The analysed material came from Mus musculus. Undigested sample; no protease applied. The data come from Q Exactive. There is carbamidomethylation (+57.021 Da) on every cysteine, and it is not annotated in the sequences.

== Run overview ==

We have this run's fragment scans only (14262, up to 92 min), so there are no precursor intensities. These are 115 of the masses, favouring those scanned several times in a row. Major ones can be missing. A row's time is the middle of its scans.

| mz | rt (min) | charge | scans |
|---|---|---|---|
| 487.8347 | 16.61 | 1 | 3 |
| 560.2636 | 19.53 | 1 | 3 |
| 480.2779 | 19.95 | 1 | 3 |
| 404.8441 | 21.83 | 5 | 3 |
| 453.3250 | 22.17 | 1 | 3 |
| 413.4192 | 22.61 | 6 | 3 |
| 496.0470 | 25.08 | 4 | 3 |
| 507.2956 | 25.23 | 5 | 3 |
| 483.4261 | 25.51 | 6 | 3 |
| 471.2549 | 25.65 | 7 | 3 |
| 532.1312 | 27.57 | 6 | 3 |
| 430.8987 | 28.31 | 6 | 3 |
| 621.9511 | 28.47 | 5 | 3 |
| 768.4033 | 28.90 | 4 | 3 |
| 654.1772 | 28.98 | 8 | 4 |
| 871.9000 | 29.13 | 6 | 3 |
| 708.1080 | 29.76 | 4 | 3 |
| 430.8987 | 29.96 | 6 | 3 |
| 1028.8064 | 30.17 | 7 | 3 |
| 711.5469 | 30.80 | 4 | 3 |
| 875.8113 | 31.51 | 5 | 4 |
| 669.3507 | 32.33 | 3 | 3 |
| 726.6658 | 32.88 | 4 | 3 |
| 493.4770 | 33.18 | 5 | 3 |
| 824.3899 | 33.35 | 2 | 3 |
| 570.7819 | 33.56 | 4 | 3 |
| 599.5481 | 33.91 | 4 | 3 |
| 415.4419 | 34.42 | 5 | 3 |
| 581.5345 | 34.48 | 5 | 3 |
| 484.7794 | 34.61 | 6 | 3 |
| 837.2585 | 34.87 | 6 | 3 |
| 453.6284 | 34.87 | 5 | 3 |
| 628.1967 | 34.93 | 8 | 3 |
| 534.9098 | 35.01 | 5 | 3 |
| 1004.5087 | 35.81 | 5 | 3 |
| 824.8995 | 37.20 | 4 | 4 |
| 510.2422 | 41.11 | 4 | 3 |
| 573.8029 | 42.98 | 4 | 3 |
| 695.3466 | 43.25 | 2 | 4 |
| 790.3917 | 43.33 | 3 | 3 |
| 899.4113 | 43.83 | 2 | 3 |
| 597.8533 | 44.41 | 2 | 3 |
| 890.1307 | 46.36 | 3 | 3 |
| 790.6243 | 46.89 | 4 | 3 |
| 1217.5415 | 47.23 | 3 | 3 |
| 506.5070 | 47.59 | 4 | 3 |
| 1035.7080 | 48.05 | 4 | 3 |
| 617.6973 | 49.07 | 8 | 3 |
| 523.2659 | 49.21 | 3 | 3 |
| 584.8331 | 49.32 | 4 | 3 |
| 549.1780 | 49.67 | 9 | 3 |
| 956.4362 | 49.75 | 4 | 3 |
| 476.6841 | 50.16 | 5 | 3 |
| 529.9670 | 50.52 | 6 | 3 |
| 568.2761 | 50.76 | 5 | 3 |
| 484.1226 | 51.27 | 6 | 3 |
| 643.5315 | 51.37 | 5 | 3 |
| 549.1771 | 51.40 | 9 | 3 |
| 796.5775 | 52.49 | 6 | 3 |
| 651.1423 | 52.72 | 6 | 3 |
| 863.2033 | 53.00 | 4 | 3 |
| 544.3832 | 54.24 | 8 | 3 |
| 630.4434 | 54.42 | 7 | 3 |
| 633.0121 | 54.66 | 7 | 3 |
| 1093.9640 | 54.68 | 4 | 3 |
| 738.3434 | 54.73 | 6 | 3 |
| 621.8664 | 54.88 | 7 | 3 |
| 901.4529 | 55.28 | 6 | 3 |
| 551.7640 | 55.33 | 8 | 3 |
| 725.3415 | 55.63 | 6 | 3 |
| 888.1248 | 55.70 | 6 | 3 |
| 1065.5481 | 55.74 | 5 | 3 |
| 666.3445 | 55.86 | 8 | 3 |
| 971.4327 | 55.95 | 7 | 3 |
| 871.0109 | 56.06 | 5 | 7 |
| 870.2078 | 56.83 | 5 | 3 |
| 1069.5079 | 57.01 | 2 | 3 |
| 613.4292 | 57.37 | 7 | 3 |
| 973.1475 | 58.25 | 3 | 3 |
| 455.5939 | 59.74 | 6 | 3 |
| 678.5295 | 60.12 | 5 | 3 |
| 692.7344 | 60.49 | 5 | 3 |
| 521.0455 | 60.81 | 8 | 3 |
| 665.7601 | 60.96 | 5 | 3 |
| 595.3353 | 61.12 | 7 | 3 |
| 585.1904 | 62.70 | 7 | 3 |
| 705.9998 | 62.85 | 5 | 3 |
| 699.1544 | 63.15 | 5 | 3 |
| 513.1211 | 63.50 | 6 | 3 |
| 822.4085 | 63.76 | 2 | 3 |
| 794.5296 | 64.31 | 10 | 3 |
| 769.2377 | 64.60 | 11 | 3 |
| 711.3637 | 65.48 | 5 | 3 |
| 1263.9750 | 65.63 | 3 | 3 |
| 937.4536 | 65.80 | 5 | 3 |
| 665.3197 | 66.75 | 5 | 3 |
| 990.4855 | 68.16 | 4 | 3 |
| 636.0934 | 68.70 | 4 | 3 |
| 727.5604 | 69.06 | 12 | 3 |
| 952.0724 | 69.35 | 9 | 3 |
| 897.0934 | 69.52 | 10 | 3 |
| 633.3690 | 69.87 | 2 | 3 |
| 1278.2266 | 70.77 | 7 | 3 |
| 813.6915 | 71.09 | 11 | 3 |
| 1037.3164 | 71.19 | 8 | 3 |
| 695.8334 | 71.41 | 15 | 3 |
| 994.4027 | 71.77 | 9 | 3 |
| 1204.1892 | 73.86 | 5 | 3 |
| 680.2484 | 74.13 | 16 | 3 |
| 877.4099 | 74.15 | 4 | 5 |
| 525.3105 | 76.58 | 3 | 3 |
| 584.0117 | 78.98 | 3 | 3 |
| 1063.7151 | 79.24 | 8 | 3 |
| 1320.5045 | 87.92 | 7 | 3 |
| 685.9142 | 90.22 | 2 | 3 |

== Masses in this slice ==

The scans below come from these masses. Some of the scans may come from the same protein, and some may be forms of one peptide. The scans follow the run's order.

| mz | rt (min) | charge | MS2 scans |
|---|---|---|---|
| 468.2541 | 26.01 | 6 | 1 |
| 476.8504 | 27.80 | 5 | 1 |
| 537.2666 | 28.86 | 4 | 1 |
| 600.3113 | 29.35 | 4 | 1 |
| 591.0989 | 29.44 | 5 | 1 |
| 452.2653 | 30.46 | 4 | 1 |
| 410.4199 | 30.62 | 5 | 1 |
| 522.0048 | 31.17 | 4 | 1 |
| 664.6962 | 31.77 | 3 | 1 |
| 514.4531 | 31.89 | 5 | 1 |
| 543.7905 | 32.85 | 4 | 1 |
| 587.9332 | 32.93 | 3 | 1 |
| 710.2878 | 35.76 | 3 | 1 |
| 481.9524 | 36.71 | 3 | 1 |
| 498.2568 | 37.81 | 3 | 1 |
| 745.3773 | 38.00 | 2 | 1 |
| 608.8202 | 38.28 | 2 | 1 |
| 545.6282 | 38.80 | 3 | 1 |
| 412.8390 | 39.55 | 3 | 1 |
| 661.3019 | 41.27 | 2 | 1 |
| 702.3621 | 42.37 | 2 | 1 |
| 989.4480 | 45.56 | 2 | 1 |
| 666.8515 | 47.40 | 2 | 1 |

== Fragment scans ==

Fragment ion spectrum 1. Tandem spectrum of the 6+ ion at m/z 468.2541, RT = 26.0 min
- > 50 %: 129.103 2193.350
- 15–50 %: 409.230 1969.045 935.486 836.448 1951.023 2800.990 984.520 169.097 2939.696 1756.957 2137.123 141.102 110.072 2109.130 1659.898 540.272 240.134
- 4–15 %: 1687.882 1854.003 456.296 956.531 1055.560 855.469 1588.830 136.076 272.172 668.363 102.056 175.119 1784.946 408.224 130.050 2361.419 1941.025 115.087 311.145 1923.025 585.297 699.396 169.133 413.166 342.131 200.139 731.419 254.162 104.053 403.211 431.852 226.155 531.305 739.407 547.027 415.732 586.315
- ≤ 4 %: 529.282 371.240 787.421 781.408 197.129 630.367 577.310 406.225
Annotated peaks:
409.23: y3 +PRH
540.27: y4 +M
668.36: y5 +K
739.41: y6 +A
836.45: y7 +P
456.30: b4
855.47: b7 +RNE
984.52: b8 +E
1055.56: b9 +A
585.30: b10²⁺ +N
1687.88: b14
1784.95: b15 +P
1969.05: b17 +PS
2137.12: b19 +PA
1951.02: b17-H2O
956.53: a8
1659.90: a14
1756.96: a15
2109.13: a19
102.06: Imm-E
104.05: Imm-M
110.07: Imm-H
136.08: Imm-Y
Match: VRSLRNEEANKARYPPSPAKMPRH
P(correct): 99%
Protein: Aldehyde dehydrogenase, dimeric NADP-preferring (Aldh3a1, P47739)

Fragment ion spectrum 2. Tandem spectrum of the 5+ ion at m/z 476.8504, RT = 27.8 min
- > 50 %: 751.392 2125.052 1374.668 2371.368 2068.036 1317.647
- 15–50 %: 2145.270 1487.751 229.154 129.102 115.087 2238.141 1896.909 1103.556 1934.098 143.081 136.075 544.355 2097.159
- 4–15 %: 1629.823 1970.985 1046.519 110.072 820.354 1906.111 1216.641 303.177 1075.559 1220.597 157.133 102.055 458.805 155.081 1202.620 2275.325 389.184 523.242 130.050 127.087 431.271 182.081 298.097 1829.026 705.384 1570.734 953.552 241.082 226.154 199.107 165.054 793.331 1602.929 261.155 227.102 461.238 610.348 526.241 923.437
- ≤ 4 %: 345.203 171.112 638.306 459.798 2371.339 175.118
Annotated peaks:
229.15: y2 +PL
389.18: y3 +C
526.24: y4 +H
751.39: y6 +PK
923.44: y8 +GD
1570.73: y15
1970.99: y19
2068.04: y20 +P
2125.05: y21 +G
2238.14: y22 +L
143.08: b2 +AA
1629.82: b18
115.09: a2
127.09: int. GP-CO
155.08: int. GP
171.11: int. LG
199.11: int. PE-CO
226.15: int. KP
227.10: int. PE
298.10: int. HC
523.24: int. PKHC
102.06: Imm-E
110.07: Imm-H
Match: AALGPGSKKPEGAGHVGDPKHCPL
P(correct): 90%
Protein: RIKEN cDNA 2200002D01 gene (2200002D01Rik, Q9D809)

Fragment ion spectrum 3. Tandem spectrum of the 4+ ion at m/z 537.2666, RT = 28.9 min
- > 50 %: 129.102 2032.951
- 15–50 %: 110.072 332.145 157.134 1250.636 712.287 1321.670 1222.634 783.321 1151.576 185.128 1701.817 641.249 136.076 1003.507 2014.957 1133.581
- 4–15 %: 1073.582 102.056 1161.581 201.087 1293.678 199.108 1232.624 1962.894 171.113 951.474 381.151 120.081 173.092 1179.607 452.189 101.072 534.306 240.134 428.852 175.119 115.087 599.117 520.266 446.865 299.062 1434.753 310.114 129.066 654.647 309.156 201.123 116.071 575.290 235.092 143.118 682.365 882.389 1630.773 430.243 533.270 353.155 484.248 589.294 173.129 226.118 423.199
Annotated peaks:
235.09: y2 +TD
332.15: y3 +P
641.25: y6 +GDH
712.29: y7 +A
783.32: y8 +A
882.39: y9 +V
654.65: y18³⁺
2032.95: y19 +A
185.13: b2 +LA
682.37: b12²⁺
1434.75: b13 +A
2014.96: y19-H2O
157.13: a2
310.11: int. GDH
381.15: int. AGDH
102.06: Imm-E
110.07: Imm-H
Match: LAEEEHKVKAEVAAGDHPTD
P(correct): 90%
Protein: Peptidyl-prolyl cis-trans isomerase FKBP4 (Fkbp4, P30416)

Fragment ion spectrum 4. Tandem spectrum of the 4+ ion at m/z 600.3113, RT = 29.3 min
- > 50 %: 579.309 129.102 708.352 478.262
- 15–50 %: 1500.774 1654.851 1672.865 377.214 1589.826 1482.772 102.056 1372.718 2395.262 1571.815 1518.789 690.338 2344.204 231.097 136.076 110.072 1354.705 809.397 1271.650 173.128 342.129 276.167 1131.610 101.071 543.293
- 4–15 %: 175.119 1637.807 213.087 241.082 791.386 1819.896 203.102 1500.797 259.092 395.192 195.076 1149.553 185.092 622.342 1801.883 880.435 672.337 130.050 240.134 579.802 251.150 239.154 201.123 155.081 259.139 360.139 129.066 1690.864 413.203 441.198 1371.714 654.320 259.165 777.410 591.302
Annotated peaks:
175.12: y1 +R
276.17: y2 +T
377.21: y3 +T
478.26: y4 +T
579.31: y5 +T
708.35: y6 +E
809.40: y7 +T
880.44: y8 +A
259.09: b2 +EE
360.14: b3 +T
1518.79: b13
1589.83: b14 +A
1690.86: b15 +T
259.14: y2-NH3
690.34: y6-H2O
791.39: y7-H2O
241.08: b2-H2O
342.13: b3-H2O
441.20: b4-H2O
579.80: b10-H2O²⁺
1372.72: b12-H2O
1500.77: b13-H2O
1571.82: b14-H2O
1672.87: b15-H2O
102.06: a1
231.10: a2
173.13: int. TV-CO
185.09: int. TT-H2O
201.12: int. TV
203.10: int. TT
251.15: int. HI
101.07: Imm-Q
110.07: Imm-H
Match: EETVTTKHIHITQATETTTTR
P(correct): 99%
Protein: Clathrin interactor 1 (Clint1, Q99KN9)

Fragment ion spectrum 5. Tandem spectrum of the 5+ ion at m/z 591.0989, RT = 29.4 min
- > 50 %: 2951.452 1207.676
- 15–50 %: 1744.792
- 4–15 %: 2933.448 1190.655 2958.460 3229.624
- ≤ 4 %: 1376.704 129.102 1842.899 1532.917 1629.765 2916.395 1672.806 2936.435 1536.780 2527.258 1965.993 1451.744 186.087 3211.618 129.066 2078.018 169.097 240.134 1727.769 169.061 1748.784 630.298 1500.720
Annotated peaks:
1207.68: y10
1451.74: y12 +ED
1965.99: y16
630.30: b5
1500.72: b12
1629.77: b13 +E
1744.79: b14 +D
1190.66: y10-NH3
2078.02: y17-NH3
1727.77: b14-NH3
2951.45: precursor
Match: VQRDMVQETQREEDHRREGLQVGR
P(correct): 60%
Runners-up: anything else (40%)
Protein: Mitotic interactor and substrate of PLK1 (Misp, Q9D279), if the peptide is right

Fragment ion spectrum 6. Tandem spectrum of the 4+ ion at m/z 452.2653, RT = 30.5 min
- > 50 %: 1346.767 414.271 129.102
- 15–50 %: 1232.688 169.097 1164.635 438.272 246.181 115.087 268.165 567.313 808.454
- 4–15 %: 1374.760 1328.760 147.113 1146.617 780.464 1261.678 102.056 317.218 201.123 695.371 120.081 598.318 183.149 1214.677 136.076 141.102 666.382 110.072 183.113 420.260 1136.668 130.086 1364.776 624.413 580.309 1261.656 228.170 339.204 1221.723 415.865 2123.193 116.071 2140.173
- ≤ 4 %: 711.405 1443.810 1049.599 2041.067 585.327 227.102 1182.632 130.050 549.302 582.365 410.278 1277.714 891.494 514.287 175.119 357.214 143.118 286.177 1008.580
Annotated peaks:
147.11: y1 +K
246.18: y2 +V
317.22: y3 +A
414.27: y4 +P
624.41: y6 +PL
1221.72: y11
357.21: b3 +EVK
585.33: b5 +VE
1182.63: b10
129.10: y1-H2O
130.09: y1-NH3
228.17: y2-H2O
780.46: y14-H2O²⁺
339.20: b3-H2O
438.27: b4-H2O
567.31: b5-H2O
1049.60: b9-H2O
1164.64: b10-H2O
1261.68: b11-H2O
1374.76: b12-H2O
102.06: a1
201.12: a2
268.17: int. PAV
598.32: int. PEKKD
695.37: int. PEKKDP
Match: EVKVEPEKKDPLPAVK
P(correct): 90%
Protein: Ensconsin (Map7, O88735)

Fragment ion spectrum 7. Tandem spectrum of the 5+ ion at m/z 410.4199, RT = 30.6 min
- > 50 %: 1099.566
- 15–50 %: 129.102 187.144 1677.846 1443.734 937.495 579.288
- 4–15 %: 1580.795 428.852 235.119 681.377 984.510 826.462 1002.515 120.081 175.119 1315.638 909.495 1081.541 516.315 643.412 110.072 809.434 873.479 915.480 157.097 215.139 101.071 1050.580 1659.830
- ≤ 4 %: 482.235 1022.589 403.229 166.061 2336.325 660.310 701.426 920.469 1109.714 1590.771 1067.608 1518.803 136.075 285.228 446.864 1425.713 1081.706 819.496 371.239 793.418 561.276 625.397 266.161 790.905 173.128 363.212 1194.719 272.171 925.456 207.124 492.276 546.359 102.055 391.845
Annotated peaks:
175.12: y1 +R
660.31: y5
915.48: y7 +VR
1002.52: y8 +S
1099.57: y9 +P
1315.64: y11 +TD
1443.73: y12 +K
1580.80: y13 +H
790.91: y13²⁺
1677.85: y14 +P
157.10: b2 +GV
984.51: y8-H2O
1425.71: y12-H2O
1659.83: y14-H2O
129.10: a2
187.14: int. TL-CO
207.12: int. PH-CO
215.14: int. TL
235.12: int. PH
266.16: int. HK
363.21: int. PHK
482.24: int. HKTD
579.29: int. PHKTD
101.07: Imm-Q
102.06: Imm-E
110.07: Imm-H
Match: GVTLPHKTDPSVRPMQER
P(correct): 99%
Protein: OCIA domain-containing protein 1 (Ociad1, Q9CRD0)

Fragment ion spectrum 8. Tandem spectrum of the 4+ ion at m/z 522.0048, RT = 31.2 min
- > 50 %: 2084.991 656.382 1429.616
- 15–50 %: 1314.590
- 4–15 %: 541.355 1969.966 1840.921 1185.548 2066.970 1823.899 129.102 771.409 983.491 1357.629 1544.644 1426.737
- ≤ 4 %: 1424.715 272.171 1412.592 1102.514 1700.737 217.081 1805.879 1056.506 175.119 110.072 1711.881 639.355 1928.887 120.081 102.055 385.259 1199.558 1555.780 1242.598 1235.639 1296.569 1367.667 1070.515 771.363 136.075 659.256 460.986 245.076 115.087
Annotated peaks:
175.12: y1 +R
272.17: y2 +P
385.26: y3 +I
541.36: y4 +R
656.38: y5 +D
771.41: y6 +D
983.49: y8 +PD
1426.74: y12
1555.78: y13 +E
1711.88: y14 +R
1840.92: y15 +E
460.99: y15⁴⁺
1969.97: y16 +E
245.08: b2 +DE
659.26: b5 +ERE
1102.51: b9
1199.56: b10 +P
1314.59: b11 +D
1429.62: b12 +D
1544.64: b13 +D
1700.74: b14 +R
639.36: y5-NH3
1235.64: y10-NH3
1823.90: y15-NH3
1296.57: b11-H2O
1412.59: b12-NH3
217.08: a2
2084.99: precursor
102.06: Imm-E
Match: DEERESSLRPDDDRIPR
P(correct): 99%
Protein: Eukaryotic translation initiation factor 3 subunit A (Eif3a, P23116)

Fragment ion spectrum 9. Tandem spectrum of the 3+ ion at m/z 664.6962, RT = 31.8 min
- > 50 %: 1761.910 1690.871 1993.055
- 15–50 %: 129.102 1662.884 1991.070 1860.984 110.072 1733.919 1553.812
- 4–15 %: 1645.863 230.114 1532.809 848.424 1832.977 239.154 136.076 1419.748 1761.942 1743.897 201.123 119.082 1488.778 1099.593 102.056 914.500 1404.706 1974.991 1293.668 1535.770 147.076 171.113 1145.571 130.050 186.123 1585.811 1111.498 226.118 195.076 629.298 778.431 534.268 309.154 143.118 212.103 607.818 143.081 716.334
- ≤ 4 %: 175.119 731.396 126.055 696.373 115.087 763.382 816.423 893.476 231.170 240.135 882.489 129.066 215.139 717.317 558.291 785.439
Annotated peaks:
231.17: y2 +VL
778.43: y7
893.48: y8 +D
230.11: b2 +TQ
785.44: b7
914.50: b8 +E
1099.59: b10 +GK
607.82: b11²⁺ +D
1553.81: b14 +LPE
1690.87: b15 +H
1761.91: b16 +A
1860.98: b17 +V
1488.78: y14-H2O
212.10: b2-H2O
1743.90: b16-H2O
1662.88: a15
1733.92: a16
1832.98: a17
143.12: int. AV-CO
171.11: int. AV
186.12: int. GK
534.27: int. PEHAV
102.06: Imm-E
110.07: Imm-H
Match: TQKKAEVEGKDLPEHAVL
P(correct): 99%
Protein: Heterogeneous nuclear ribonucleoprotein U (Hnrnpu, Q8VEK3)

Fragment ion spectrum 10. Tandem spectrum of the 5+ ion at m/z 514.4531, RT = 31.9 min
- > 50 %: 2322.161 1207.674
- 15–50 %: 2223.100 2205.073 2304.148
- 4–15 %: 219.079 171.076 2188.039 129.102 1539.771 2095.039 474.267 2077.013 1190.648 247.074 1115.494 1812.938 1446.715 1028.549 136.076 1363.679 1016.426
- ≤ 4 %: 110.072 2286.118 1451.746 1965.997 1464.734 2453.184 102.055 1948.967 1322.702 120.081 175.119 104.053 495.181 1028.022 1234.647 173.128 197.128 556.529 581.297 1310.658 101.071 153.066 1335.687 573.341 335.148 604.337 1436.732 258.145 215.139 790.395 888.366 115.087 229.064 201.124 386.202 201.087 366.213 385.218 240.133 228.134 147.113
Annotated peaks:
175.12: y1 +R
1207.67: y10
604.34: y10²⁺
1322.70: y11 +D
1451.75: y12 +E
1966.00: y16
2095.04: y17 +E
2223.10: y18 +Q
2322.16: y19 +V
2453.18: y20 +M
247.07: b2 +DM
1190.65: y10-NH3
1948.97: y16-NH3
2077.01: y17-H2O
2205.07: y18-H2O
2304.15: y19-H2O
229.06: b2-H2O
219.08: a2
228.13: int. VQ
101.07: Imm-Q
102.06: Imm-E
104.05: Imm-M
110.07: Imm-H
Match: DMVQETQREEDHRREGLQVGR
P(correct): 90%
Protein: Mitotic interactor and substrate of PLK1 (Misp, Q9D279)

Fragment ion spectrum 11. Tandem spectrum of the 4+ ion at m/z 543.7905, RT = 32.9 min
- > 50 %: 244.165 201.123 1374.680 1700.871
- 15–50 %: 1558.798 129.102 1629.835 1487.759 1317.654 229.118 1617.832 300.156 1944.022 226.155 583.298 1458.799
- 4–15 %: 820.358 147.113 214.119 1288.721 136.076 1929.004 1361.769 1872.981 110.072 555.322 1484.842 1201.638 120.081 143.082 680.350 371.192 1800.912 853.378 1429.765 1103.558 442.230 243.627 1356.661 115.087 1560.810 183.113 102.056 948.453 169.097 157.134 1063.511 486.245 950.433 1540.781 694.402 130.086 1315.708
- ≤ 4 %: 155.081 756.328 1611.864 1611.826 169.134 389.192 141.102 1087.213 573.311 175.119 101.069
Annotated peaks:
147.11: y1 +K
244.17: y2 +P
1063.51: y11
1560.81: y16
1617.83: y17 +G
1872.98: y20 +AAL
1944.02: y21 +A
229.12: b2 +DL
300.16: b3 +A
371.19: b4 +A
442.23: b5 +A
129.10: y1-H2O
130.09: y1-NH3
226.16: y2-H2O
948.45: y10-H2O
201.12: a2
214.12: int. AAA
102.06: Imm-E
110.07: Imm-H
Match: DLAAALGPGSKKPEGAGHVGDPK
P(correct): 90%
Protein: RIKEN cDNA 2200002D01 gene (2200002D01Rik, Q9D809)

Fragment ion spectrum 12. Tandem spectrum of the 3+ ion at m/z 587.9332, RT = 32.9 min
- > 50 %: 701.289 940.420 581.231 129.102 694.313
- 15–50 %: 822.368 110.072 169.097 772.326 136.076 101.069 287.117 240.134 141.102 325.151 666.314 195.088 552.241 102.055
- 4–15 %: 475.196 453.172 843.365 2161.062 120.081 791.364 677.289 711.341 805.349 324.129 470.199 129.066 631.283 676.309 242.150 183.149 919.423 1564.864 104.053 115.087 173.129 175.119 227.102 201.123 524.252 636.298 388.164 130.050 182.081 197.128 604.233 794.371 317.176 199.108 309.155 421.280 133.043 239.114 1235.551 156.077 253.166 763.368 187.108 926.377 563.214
Annotated peaks:
287.12: y2 +HM
388.16: y3 +T
475.20: y4 +S
604.23: y5 +E
701.29: y6 +P
772.33: y7 +A
843.37: y8 +A
940.42: y9 +P
195.09: b2 +GH
324.13: b3 +E
453.17: b4 +E
581.23: b5 +Q
694.31: b6 +L
822.37: b7 +Q
919.42: b8 +P
563.21: b5-H2O
676.31: b6-H2O
677.29: b6-NH3
805.35: b7-NH3
666.31: a6
141.10: int. PA-CO
169.10: int. PA
199.11: int. PE-CO
227.10: int. PE
239.11: int. TH
240.13: int. PAA
242.15: int. QL
552.24: int. PESTH
102.06: Imm-E
104.05: Imm-M
110.07: Imm-H
Match: GHEEQLQPAAPESTHM
P(correct): 99%
Protein: Sodium/hydrogen exchanger 3 (Slc9a3, G3X939)

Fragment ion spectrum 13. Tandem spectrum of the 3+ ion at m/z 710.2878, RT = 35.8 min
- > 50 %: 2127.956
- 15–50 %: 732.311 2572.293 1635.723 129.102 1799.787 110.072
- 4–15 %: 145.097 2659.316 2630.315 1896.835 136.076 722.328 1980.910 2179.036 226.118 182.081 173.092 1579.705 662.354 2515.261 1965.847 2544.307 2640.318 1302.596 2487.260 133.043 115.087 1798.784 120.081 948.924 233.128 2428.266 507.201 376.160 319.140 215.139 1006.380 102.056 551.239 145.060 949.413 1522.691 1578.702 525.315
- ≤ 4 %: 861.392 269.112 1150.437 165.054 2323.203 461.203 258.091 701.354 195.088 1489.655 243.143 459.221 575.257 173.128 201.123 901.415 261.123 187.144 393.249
Annotated peaks:
182.08: y1 +Y
319.14: y2 +H
376.16: y3 +G
507.20: y4 +M
732.31: y6 +PQ
1006.38: y9 +GGC
1150.44: y11 +GS
173.09: b2 +TA
575.26: b5 +NKC
722.33: b6 +F
145.10: a2
551.24: int. PQMGH
110.07: Imm-H
120.08: Imm-F
133.04: Imm-C(cam)
136.08: Imm-Y
Match: TANKCFPCGSGGCPQMGHY
P(correct): 99%
Protein: Pancreatic triacylglycerol lipase (Pnlip, Q6P8U6)

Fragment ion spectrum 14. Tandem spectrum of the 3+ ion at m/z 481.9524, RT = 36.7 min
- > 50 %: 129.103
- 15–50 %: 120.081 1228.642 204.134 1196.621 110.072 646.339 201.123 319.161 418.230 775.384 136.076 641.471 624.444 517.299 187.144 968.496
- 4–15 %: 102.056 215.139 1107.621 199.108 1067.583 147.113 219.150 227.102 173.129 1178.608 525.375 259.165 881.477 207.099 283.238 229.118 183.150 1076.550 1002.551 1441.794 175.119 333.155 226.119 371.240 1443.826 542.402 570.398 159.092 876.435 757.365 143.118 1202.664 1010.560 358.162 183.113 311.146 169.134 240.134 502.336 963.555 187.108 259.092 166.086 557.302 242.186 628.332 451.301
Annotated peaks:
147.11: y1 +K
204.13: y2 +G
319.16: y3 +D
418.23: y4 +V
517.30: y5 +V
646.34: y6 +E
775.38: y7 +E
1202.66: y11
242.19: b2 +KI
570.40: b5 +KTV
129.10: y1-H2O
187.11: y2-NH3
628.33: y6-H2O
542.40: a5
358.16: int. VEE
102.06: Imm-E
Match: KIKTVVEEVVDGK
P(correct): 99%
Protein: Keratin, type I cytoskeletal 20 (Krt20, Q9D312) (or a close relative)

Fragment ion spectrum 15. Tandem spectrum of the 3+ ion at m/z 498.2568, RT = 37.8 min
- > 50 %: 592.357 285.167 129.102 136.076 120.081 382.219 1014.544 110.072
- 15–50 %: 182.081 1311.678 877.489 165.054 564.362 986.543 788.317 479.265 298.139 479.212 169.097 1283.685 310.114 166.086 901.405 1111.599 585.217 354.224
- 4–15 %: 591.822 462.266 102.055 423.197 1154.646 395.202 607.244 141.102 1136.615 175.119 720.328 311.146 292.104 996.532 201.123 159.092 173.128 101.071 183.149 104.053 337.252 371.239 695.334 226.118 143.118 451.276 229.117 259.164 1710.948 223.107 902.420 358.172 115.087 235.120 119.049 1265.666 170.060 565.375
Annotated peaks:
182.08: y1 +Y
479.21: y4 +PAE
788.32: y7 +GDH
901.41: y8 +L
285.17: b2 +RQ
382.22: b3 +P
592.36: b5 +PL
877.49: b8 +LGD
1014.54: b9 +H
1111.60: b10 +P
591.82: b11²⁺ +A
1311.68: b12 +E
996.53: b9-H2O
354.22: a3
564.36: a5
1283.69: a12
141.10: int. PA-CO
169.10: int. PA
226.12: int. QP
235.12: int. HP
298.14: int. PAE
310.11: int. GDH
423.20: int. LGDH
101.07: Imm-Q
102.06: Imm-E
110.07: Imm-H
136.08: Imm-Y
Match: RQPPLLGDHPAEY
P(correct): 99%
Protein: Heterogeneous nuclear ribonucleoprotein L (Hnrnpl, Q8R081)

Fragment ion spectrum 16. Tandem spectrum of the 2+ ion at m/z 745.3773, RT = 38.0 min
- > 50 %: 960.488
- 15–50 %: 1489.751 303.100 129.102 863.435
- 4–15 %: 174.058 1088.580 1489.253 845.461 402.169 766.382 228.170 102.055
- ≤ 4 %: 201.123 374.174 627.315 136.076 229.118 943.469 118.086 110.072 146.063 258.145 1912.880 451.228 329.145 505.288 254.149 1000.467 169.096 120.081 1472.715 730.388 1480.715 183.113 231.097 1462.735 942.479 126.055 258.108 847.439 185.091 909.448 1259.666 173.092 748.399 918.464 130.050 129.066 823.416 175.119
Annotated peaks:
231.10: y2 +PD
766.38: y7
863.44: y8 +P
960.49: y9 +P
1088.58: y10 +K
174.06: b1 +[+42.0106]-M
303.10: b2 +E
402.17: b3 +V
627.32: b5 +KP
942.48: y9-H2O
943.47: y9-NH3
146.06: a1
374.17: a3
1489.75: precursor
201.12: int. EV-CO
228.17: int. VK
229.12: int. EV
505.29: int. PPPGR
102.06: Imm-E
Match: [+42.0106]-MEVKPPPGRPQPD
P(correct): 99%
Protein: Heterogeneous nuclear ribonucleoprotein A3 (Hnrnpa3, Q8BG05)

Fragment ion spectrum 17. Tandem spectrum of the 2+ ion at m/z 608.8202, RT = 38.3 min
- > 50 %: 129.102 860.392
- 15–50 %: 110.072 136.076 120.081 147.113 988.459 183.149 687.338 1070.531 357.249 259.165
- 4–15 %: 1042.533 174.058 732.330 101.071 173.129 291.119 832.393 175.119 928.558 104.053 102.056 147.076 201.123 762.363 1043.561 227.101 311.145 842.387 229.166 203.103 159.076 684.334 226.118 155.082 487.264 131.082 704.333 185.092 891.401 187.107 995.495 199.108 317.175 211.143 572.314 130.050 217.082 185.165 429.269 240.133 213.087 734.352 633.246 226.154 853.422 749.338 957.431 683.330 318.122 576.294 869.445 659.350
Annotated peaks:
147.11: y1 +K
357.25: y3 +PI
928.56: y8
174.06: b1 +[+42.0106]-M
732.33: b6
860.39: b7 +Q
1070.53: b9 +PI
129.10: y1-H2O
842.39: b7-H2O
832.39: a7
1042.53: a9
101.07: Imm-Q
104.05: Imm-M
Match: [+42.0106]-MDTSRVQPIK
P(correct): 90%
Protein: Small ribosomal subunit protein eS28 (Rps28, P62858)

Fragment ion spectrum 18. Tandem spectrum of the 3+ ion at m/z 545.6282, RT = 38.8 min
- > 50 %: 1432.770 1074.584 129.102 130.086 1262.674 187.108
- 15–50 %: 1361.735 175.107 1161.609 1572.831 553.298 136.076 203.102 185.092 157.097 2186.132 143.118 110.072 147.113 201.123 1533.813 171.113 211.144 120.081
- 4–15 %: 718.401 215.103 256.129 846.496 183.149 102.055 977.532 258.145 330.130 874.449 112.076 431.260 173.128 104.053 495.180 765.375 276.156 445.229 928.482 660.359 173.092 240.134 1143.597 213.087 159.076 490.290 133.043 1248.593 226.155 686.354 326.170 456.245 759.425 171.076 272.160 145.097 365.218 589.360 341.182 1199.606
Annotated peaks:
147.11: y1 +K
276.16: y2 +E
490.29: y4 +TL
589.36: y5 +V
718.40: y6 +E
846.50: y7 +K
977.53: y8 +M
1074.58: y9 +P
1161.61: y10 +S
1262.67: y11 +T
1361.74: y12 +V
1432.77: y13 +A
1533.81: y14 +T
203.10: b2 +TT
129.10: y1-H2O
130.09: y1-NH3
258.15: y2-H2O
1143.60: y10-H2O
185.09: b2-H2O
256.13: b3-H2O
456.25: b5-H2O
175.11: a2
143.12: int. AV-CO
145.10: int. TA-CO
171.11: int. AV
173.09: int. TA
173.13: int. VT-CO
201.12: int. VT
272.16: int. TAV
686.35: int. PMKEVT
102.06: Imm-E
104.05: Imm-M
Match: TTAVTSPMKEVTLEK
P(correct): 99%
Protein: Mitotic interactor and substrate of PLK1 (Misp, Q9D279)

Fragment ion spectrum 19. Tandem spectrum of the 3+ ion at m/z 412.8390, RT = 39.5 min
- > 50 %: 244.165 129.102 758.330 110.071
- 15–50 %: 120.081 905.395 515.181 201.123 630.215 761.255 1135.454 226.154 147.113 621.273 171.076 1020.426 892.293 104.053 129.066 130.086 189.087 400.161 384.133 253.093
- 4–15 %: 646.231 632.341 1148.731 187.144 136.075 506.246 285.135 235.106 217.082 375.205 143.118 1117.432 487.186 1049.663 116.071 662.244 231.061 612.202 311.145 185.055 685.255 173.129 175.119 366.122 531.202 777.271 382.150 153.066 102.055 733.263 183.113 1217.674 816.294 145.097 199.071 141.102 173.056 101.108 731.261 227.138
Annotated peaks:
147.11: y1 +K
244.17: y2 +P
375.21: y3 +M
506.25: y4 +M
621.27: y5 +D
758.33: y6 +H
905.40: y7 +F
1020.43: y8 +D
1135.45: y9 +D
217.08: b2 +TD
731.26: b6
129.10: y1-H2O
130.09: y1-NH3
226.15: y2-H2O
227.14: y2-NH3
1117.43: y9-H2O
199.07: b2-H2O
189.09: a2
231.06: int. DD
253.09: int. HD
285.14: int. FH
384.13: int. HDM
400.16: int. DFH
531.20: int. FHDM
101.11: Imm-K
104.05: Imm-M
110.07: Imm-H
120.08: Imm-F
Match: TDDFHDMMPK
P(correct): 99%
Protein: Endoplasmin (Hsp90b1, P08113)

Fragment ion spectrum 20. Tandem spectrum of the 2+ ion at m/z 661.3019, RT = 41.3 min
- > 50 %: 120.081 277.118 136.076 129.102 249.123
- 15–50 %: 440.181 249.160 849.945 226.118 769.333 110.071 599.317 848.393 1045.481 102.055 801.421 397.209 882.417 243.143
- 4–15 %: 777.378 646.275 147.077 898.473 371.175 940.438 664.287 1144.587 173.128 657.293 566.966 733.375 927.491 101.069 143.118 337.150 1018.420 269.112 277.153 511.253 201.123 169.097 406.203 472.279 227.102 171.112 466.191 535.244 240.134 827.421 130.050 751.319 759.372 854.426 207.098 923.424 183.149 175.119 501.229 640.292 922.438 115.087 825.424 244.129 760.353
Annotated peaks:
269.11: y2 +YS
397.21: y3 +K
511.25: y4 +N
640.29: y5 +E
769.33: y6 +E
882.42: y7 +I
1045.48: y8 +Y
277.12: b2 +FE
440.18: b3 +Y
751.32: y6-H2O
249.12: a2
243.14: int. NK
249.16: int. YI-CO
277.15: int. YI
501.23: int. EENK
102.06: Imm-E
120.08: Imm-F
136.08: Imm-Y
Match: FEYIEENKYS
P(correct): 99%
Protein: Heterogeneous nuclear ribonucleoprotein U (Hnrnpu, Q8VEK3)

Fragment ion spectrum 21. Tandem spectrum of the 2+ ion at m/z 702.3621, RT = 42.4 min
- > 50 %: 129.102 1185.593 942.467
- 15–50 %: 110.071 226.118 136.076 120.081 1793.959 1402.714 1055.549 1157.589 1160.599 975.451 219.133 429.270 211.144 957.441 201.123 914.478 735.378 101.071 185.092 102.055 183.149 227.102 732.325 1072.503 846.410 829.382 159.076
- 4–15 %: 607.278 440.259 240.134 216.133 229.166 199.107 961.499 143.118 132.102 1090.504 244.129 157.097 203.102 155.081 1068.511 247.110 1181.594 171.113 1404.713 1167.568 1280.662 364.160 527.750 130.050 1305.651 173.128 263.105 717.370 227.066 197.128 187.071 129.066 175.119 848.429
Annotated peaks:
219.13: y2 +LS
429.27: y4 +PL
1160.60: y11
244.13: b3 +GSV
607.28: b6 +PEH
975.45: b10
1072.50: b11 +P
1185.59: b12 +L
201.12: y2-H2O
226.12: b3-H2O
957.44: b10-H2O
527.75: b11-H2O²⁺
1167.57: b12-H2O
1280.66: b13-H2O
216.13: a3
1157.59: a12
364.16: int. PEH
102.06: Imm-E
110.07: Imm-H
Match: GSVPEHPSPSPLLS
P(correct): 90%
Protein: Heterogeneous nuclear ribonucleoproteins C1/C2 (Hnrnpc, Q9Z204)

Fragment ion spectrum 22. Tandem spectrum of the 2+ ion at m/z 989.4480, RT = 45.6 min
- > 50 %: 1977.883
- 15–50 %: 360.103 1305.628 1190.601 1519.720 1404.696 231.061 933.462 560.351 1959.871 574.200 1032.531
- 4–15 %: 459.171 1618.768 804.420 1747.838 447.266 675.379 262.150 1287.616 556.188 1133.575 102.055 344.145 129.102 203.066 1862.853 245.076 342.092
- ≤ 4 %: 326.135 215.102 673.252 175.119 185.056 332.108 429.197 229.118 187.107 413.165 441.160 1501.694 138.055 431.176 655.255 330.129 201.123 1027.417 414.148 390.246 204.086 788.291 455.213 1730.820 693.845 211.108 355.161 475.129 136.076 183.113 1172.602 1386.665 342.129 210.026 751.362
Annotated peaks:
175.12: y1 +R
262.15: y2 +S
390.25: y3 +K
447.27: y4 +G
560.35: y5 +L
675.38: y6 +D
804.42: y7 +E
933.46: y8 +E
1032.53: y9 +V
1133.58: y10 +T
1190.60: y11 +G
1305.63: y12 +D
1404.70: y13 +V
1519.72: y14 +D
1747.84: y16 +EV
1862.85: y17 +D
231.06: b2 +DD
360.10: b3 +E
459.17: b4 +V
574.20: b5 +D
788.29: b7 +VD
1287.62: y12-H2O
693.85: y13-H2O²⁺
751.36: y14-H2O²⁺
1730.82: y16-NH3
342.09: b3-H2O
441.16: b4-H2O
556.19: b5-H2O
655.26: b6-H2O
1027.42: b10-H2O
203.07: a2
332.11: a3
431.18: a4
1977.88: precursor
183.11: int. TV-H2O
187.11: int. VD-CO
201.12: int. TV
211.11: int. EV-H2O
215.10: int. VD
229.12: int. EV
245.08: int. DE
326.14: int. DEV-H2O
330.13: int. DVD
344.15: int. DEV
429.20: int. VDVD
102.06: Imm-E
Match: DDEVDVDGTVEEDLGKSR
P(correct): 99%
Protein: Endoplasmin (Hsp90b1, P08113)

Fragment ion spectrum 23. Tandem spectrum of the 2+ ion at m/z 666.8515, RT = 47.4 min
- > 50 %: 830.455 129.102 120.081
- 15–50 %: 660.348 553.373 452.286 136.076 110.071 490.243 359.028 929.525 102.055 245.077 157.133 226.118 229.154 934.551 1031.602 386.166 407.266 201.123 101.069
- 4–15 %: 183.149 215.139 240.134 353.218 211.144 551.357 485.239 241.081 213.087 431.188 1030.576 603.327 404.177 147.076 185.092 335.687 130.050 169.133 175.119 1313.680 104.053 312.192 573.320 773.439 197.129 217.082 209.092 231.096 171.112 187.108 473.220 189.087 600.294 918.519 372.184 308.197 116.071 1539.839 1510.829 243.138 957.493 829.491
Annotated peaks:
175.12: y1 +R
490.24: y4 +PMS
603.33: y5 +L
660.35: y6 +G
773.44: y7 +L
830.46: y8 +G
929.53: y9 +V
1030.58: y10 +T
189.09: b2 +ST
404.18: b4 +NT
473.22: y4-NH3
386.17: b4-H2O
485.24: b5-H2O
372.18: int. NTVG
104.05: Imm-M
Match: STNTVGLGLPMSR
P(correct): 99%
Protein: Clathrin interactor 1 (Clint1, Q99KN9)

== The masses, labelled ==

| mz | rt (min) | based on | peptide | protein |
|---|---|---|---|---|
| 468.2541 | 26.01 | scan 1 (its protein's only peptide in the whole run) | VRSLRNEEANKARYPPSPAKMPRH | Aldh3a1 (rests on one peptide) |
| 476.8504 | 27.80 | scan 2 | AALGPGSKKPEGAGHVGDPKHCPL | RIKEN cDNA 2200002D01 gene (Q9D809) |
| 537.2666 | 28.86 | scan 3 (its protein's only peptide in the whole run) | LAEEEHKVKAEVAAGDHPTD | Fkbp4 (rests on one peptide) |
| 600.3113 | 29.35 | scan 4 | EETVTTKHIHITQATETTTTR | Clint1 |
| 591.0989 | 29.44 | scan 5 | VQRDMVQETQREEDHRREGLQVGR (uncertain) | Misp, if the peptide is right |
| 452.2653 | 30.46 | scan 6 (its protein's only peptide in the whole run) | EVKVEPEKKDPLPAVK | Map7 (rests on one peptide) |
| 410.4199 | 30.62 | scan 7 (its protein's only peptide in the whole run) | GVTLPHKTDPSVRPMQER | Ociad1 (rests on one peptide) |
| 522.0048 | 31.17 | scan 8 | DEERESSLRPDDDRIPR | Eif3a |
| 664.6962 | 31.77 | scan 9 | TQKKAEVEGKDLPEHAVL | Hnrnpu |
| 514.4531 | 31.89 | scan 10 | DMVQETQREEDHRREGLQVGR | Misp |
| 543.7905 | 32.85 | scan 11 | DLAAALGPGSKKPEGAGHVGDPK | RIKEN cDNA 2200002D01 gene (Q9D809) |
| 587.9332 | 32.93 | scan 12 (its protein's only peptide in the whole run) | GHEEQLQPAAPESTHM | Slc9a3 (rests on one peptide) |
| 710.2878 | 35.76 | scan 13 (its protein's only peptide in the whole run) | TANKCFPCGSGGCPQMGHY | Pnlip (rests on one peptide) |
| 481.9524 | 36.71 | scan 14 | KIKTVVEEVVDGK | Krt20 (or a close relative) |
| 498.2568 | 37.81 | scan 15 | RQPPLLGDHPAEY | Hnrnpl |
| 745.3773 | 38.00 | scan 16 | [+42.0106]-MEVKPPPGRPQPD | Hnrnpa3 |
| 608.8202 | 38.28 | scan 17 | [+42.0106]-MDTSRVQPIK | Rps28 |
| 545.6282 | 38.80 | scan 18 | TTAVTSPMKEVTLEK | Misp |
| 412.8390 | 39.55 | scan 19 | TDDFHDMMPK | Hsp90b1 |
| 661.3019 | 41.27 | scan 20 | FEYIEENKYS | Hnrnpu |
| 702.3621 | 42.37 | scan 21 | GSVPEHPSPSPLLS | Hnrnpc |
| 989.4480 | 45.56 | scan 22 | DDEVDVDGTVEEDLGKSR | Hsp90b1 |
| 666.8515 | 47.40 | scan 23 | STNTVGLGLPMSR | Clint1 |

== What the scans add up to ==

- Scans 2 and 11: 2 peptides of RIKEN cDNA 2200002D01 gene (2200002D01Rik, Q9D809). These scans cover residues 4-30 of its 114 residues.
- Scans 4 and 23: 2 peptides of Clathrin interactor 1 (Clint1, Q99KN9). These scans cover residues 262-282 and 452-464 of its 631 residues.
- Scans 9 and 20: 2 peptides of Heterogeneous nuclear ribonucleoprotein U (Hnrnpu, Q8VEK3). These scans cover residues 234-243 and 593-610 of its 800 residues.
- Scans 10 and 18: 2 peptides of Mitotic interactor and substrate of PLK1 (Misp, Q9D279). These scans cover residues 215-229 and 324-344 of its 648 residues. Scan 5 may belong here too.
- Scans 19 and 22: 2 peptides of Endoplasmin (Hsp90b1, P08113). These scans cover residues 22-39 and 419-428 of its 802 residues.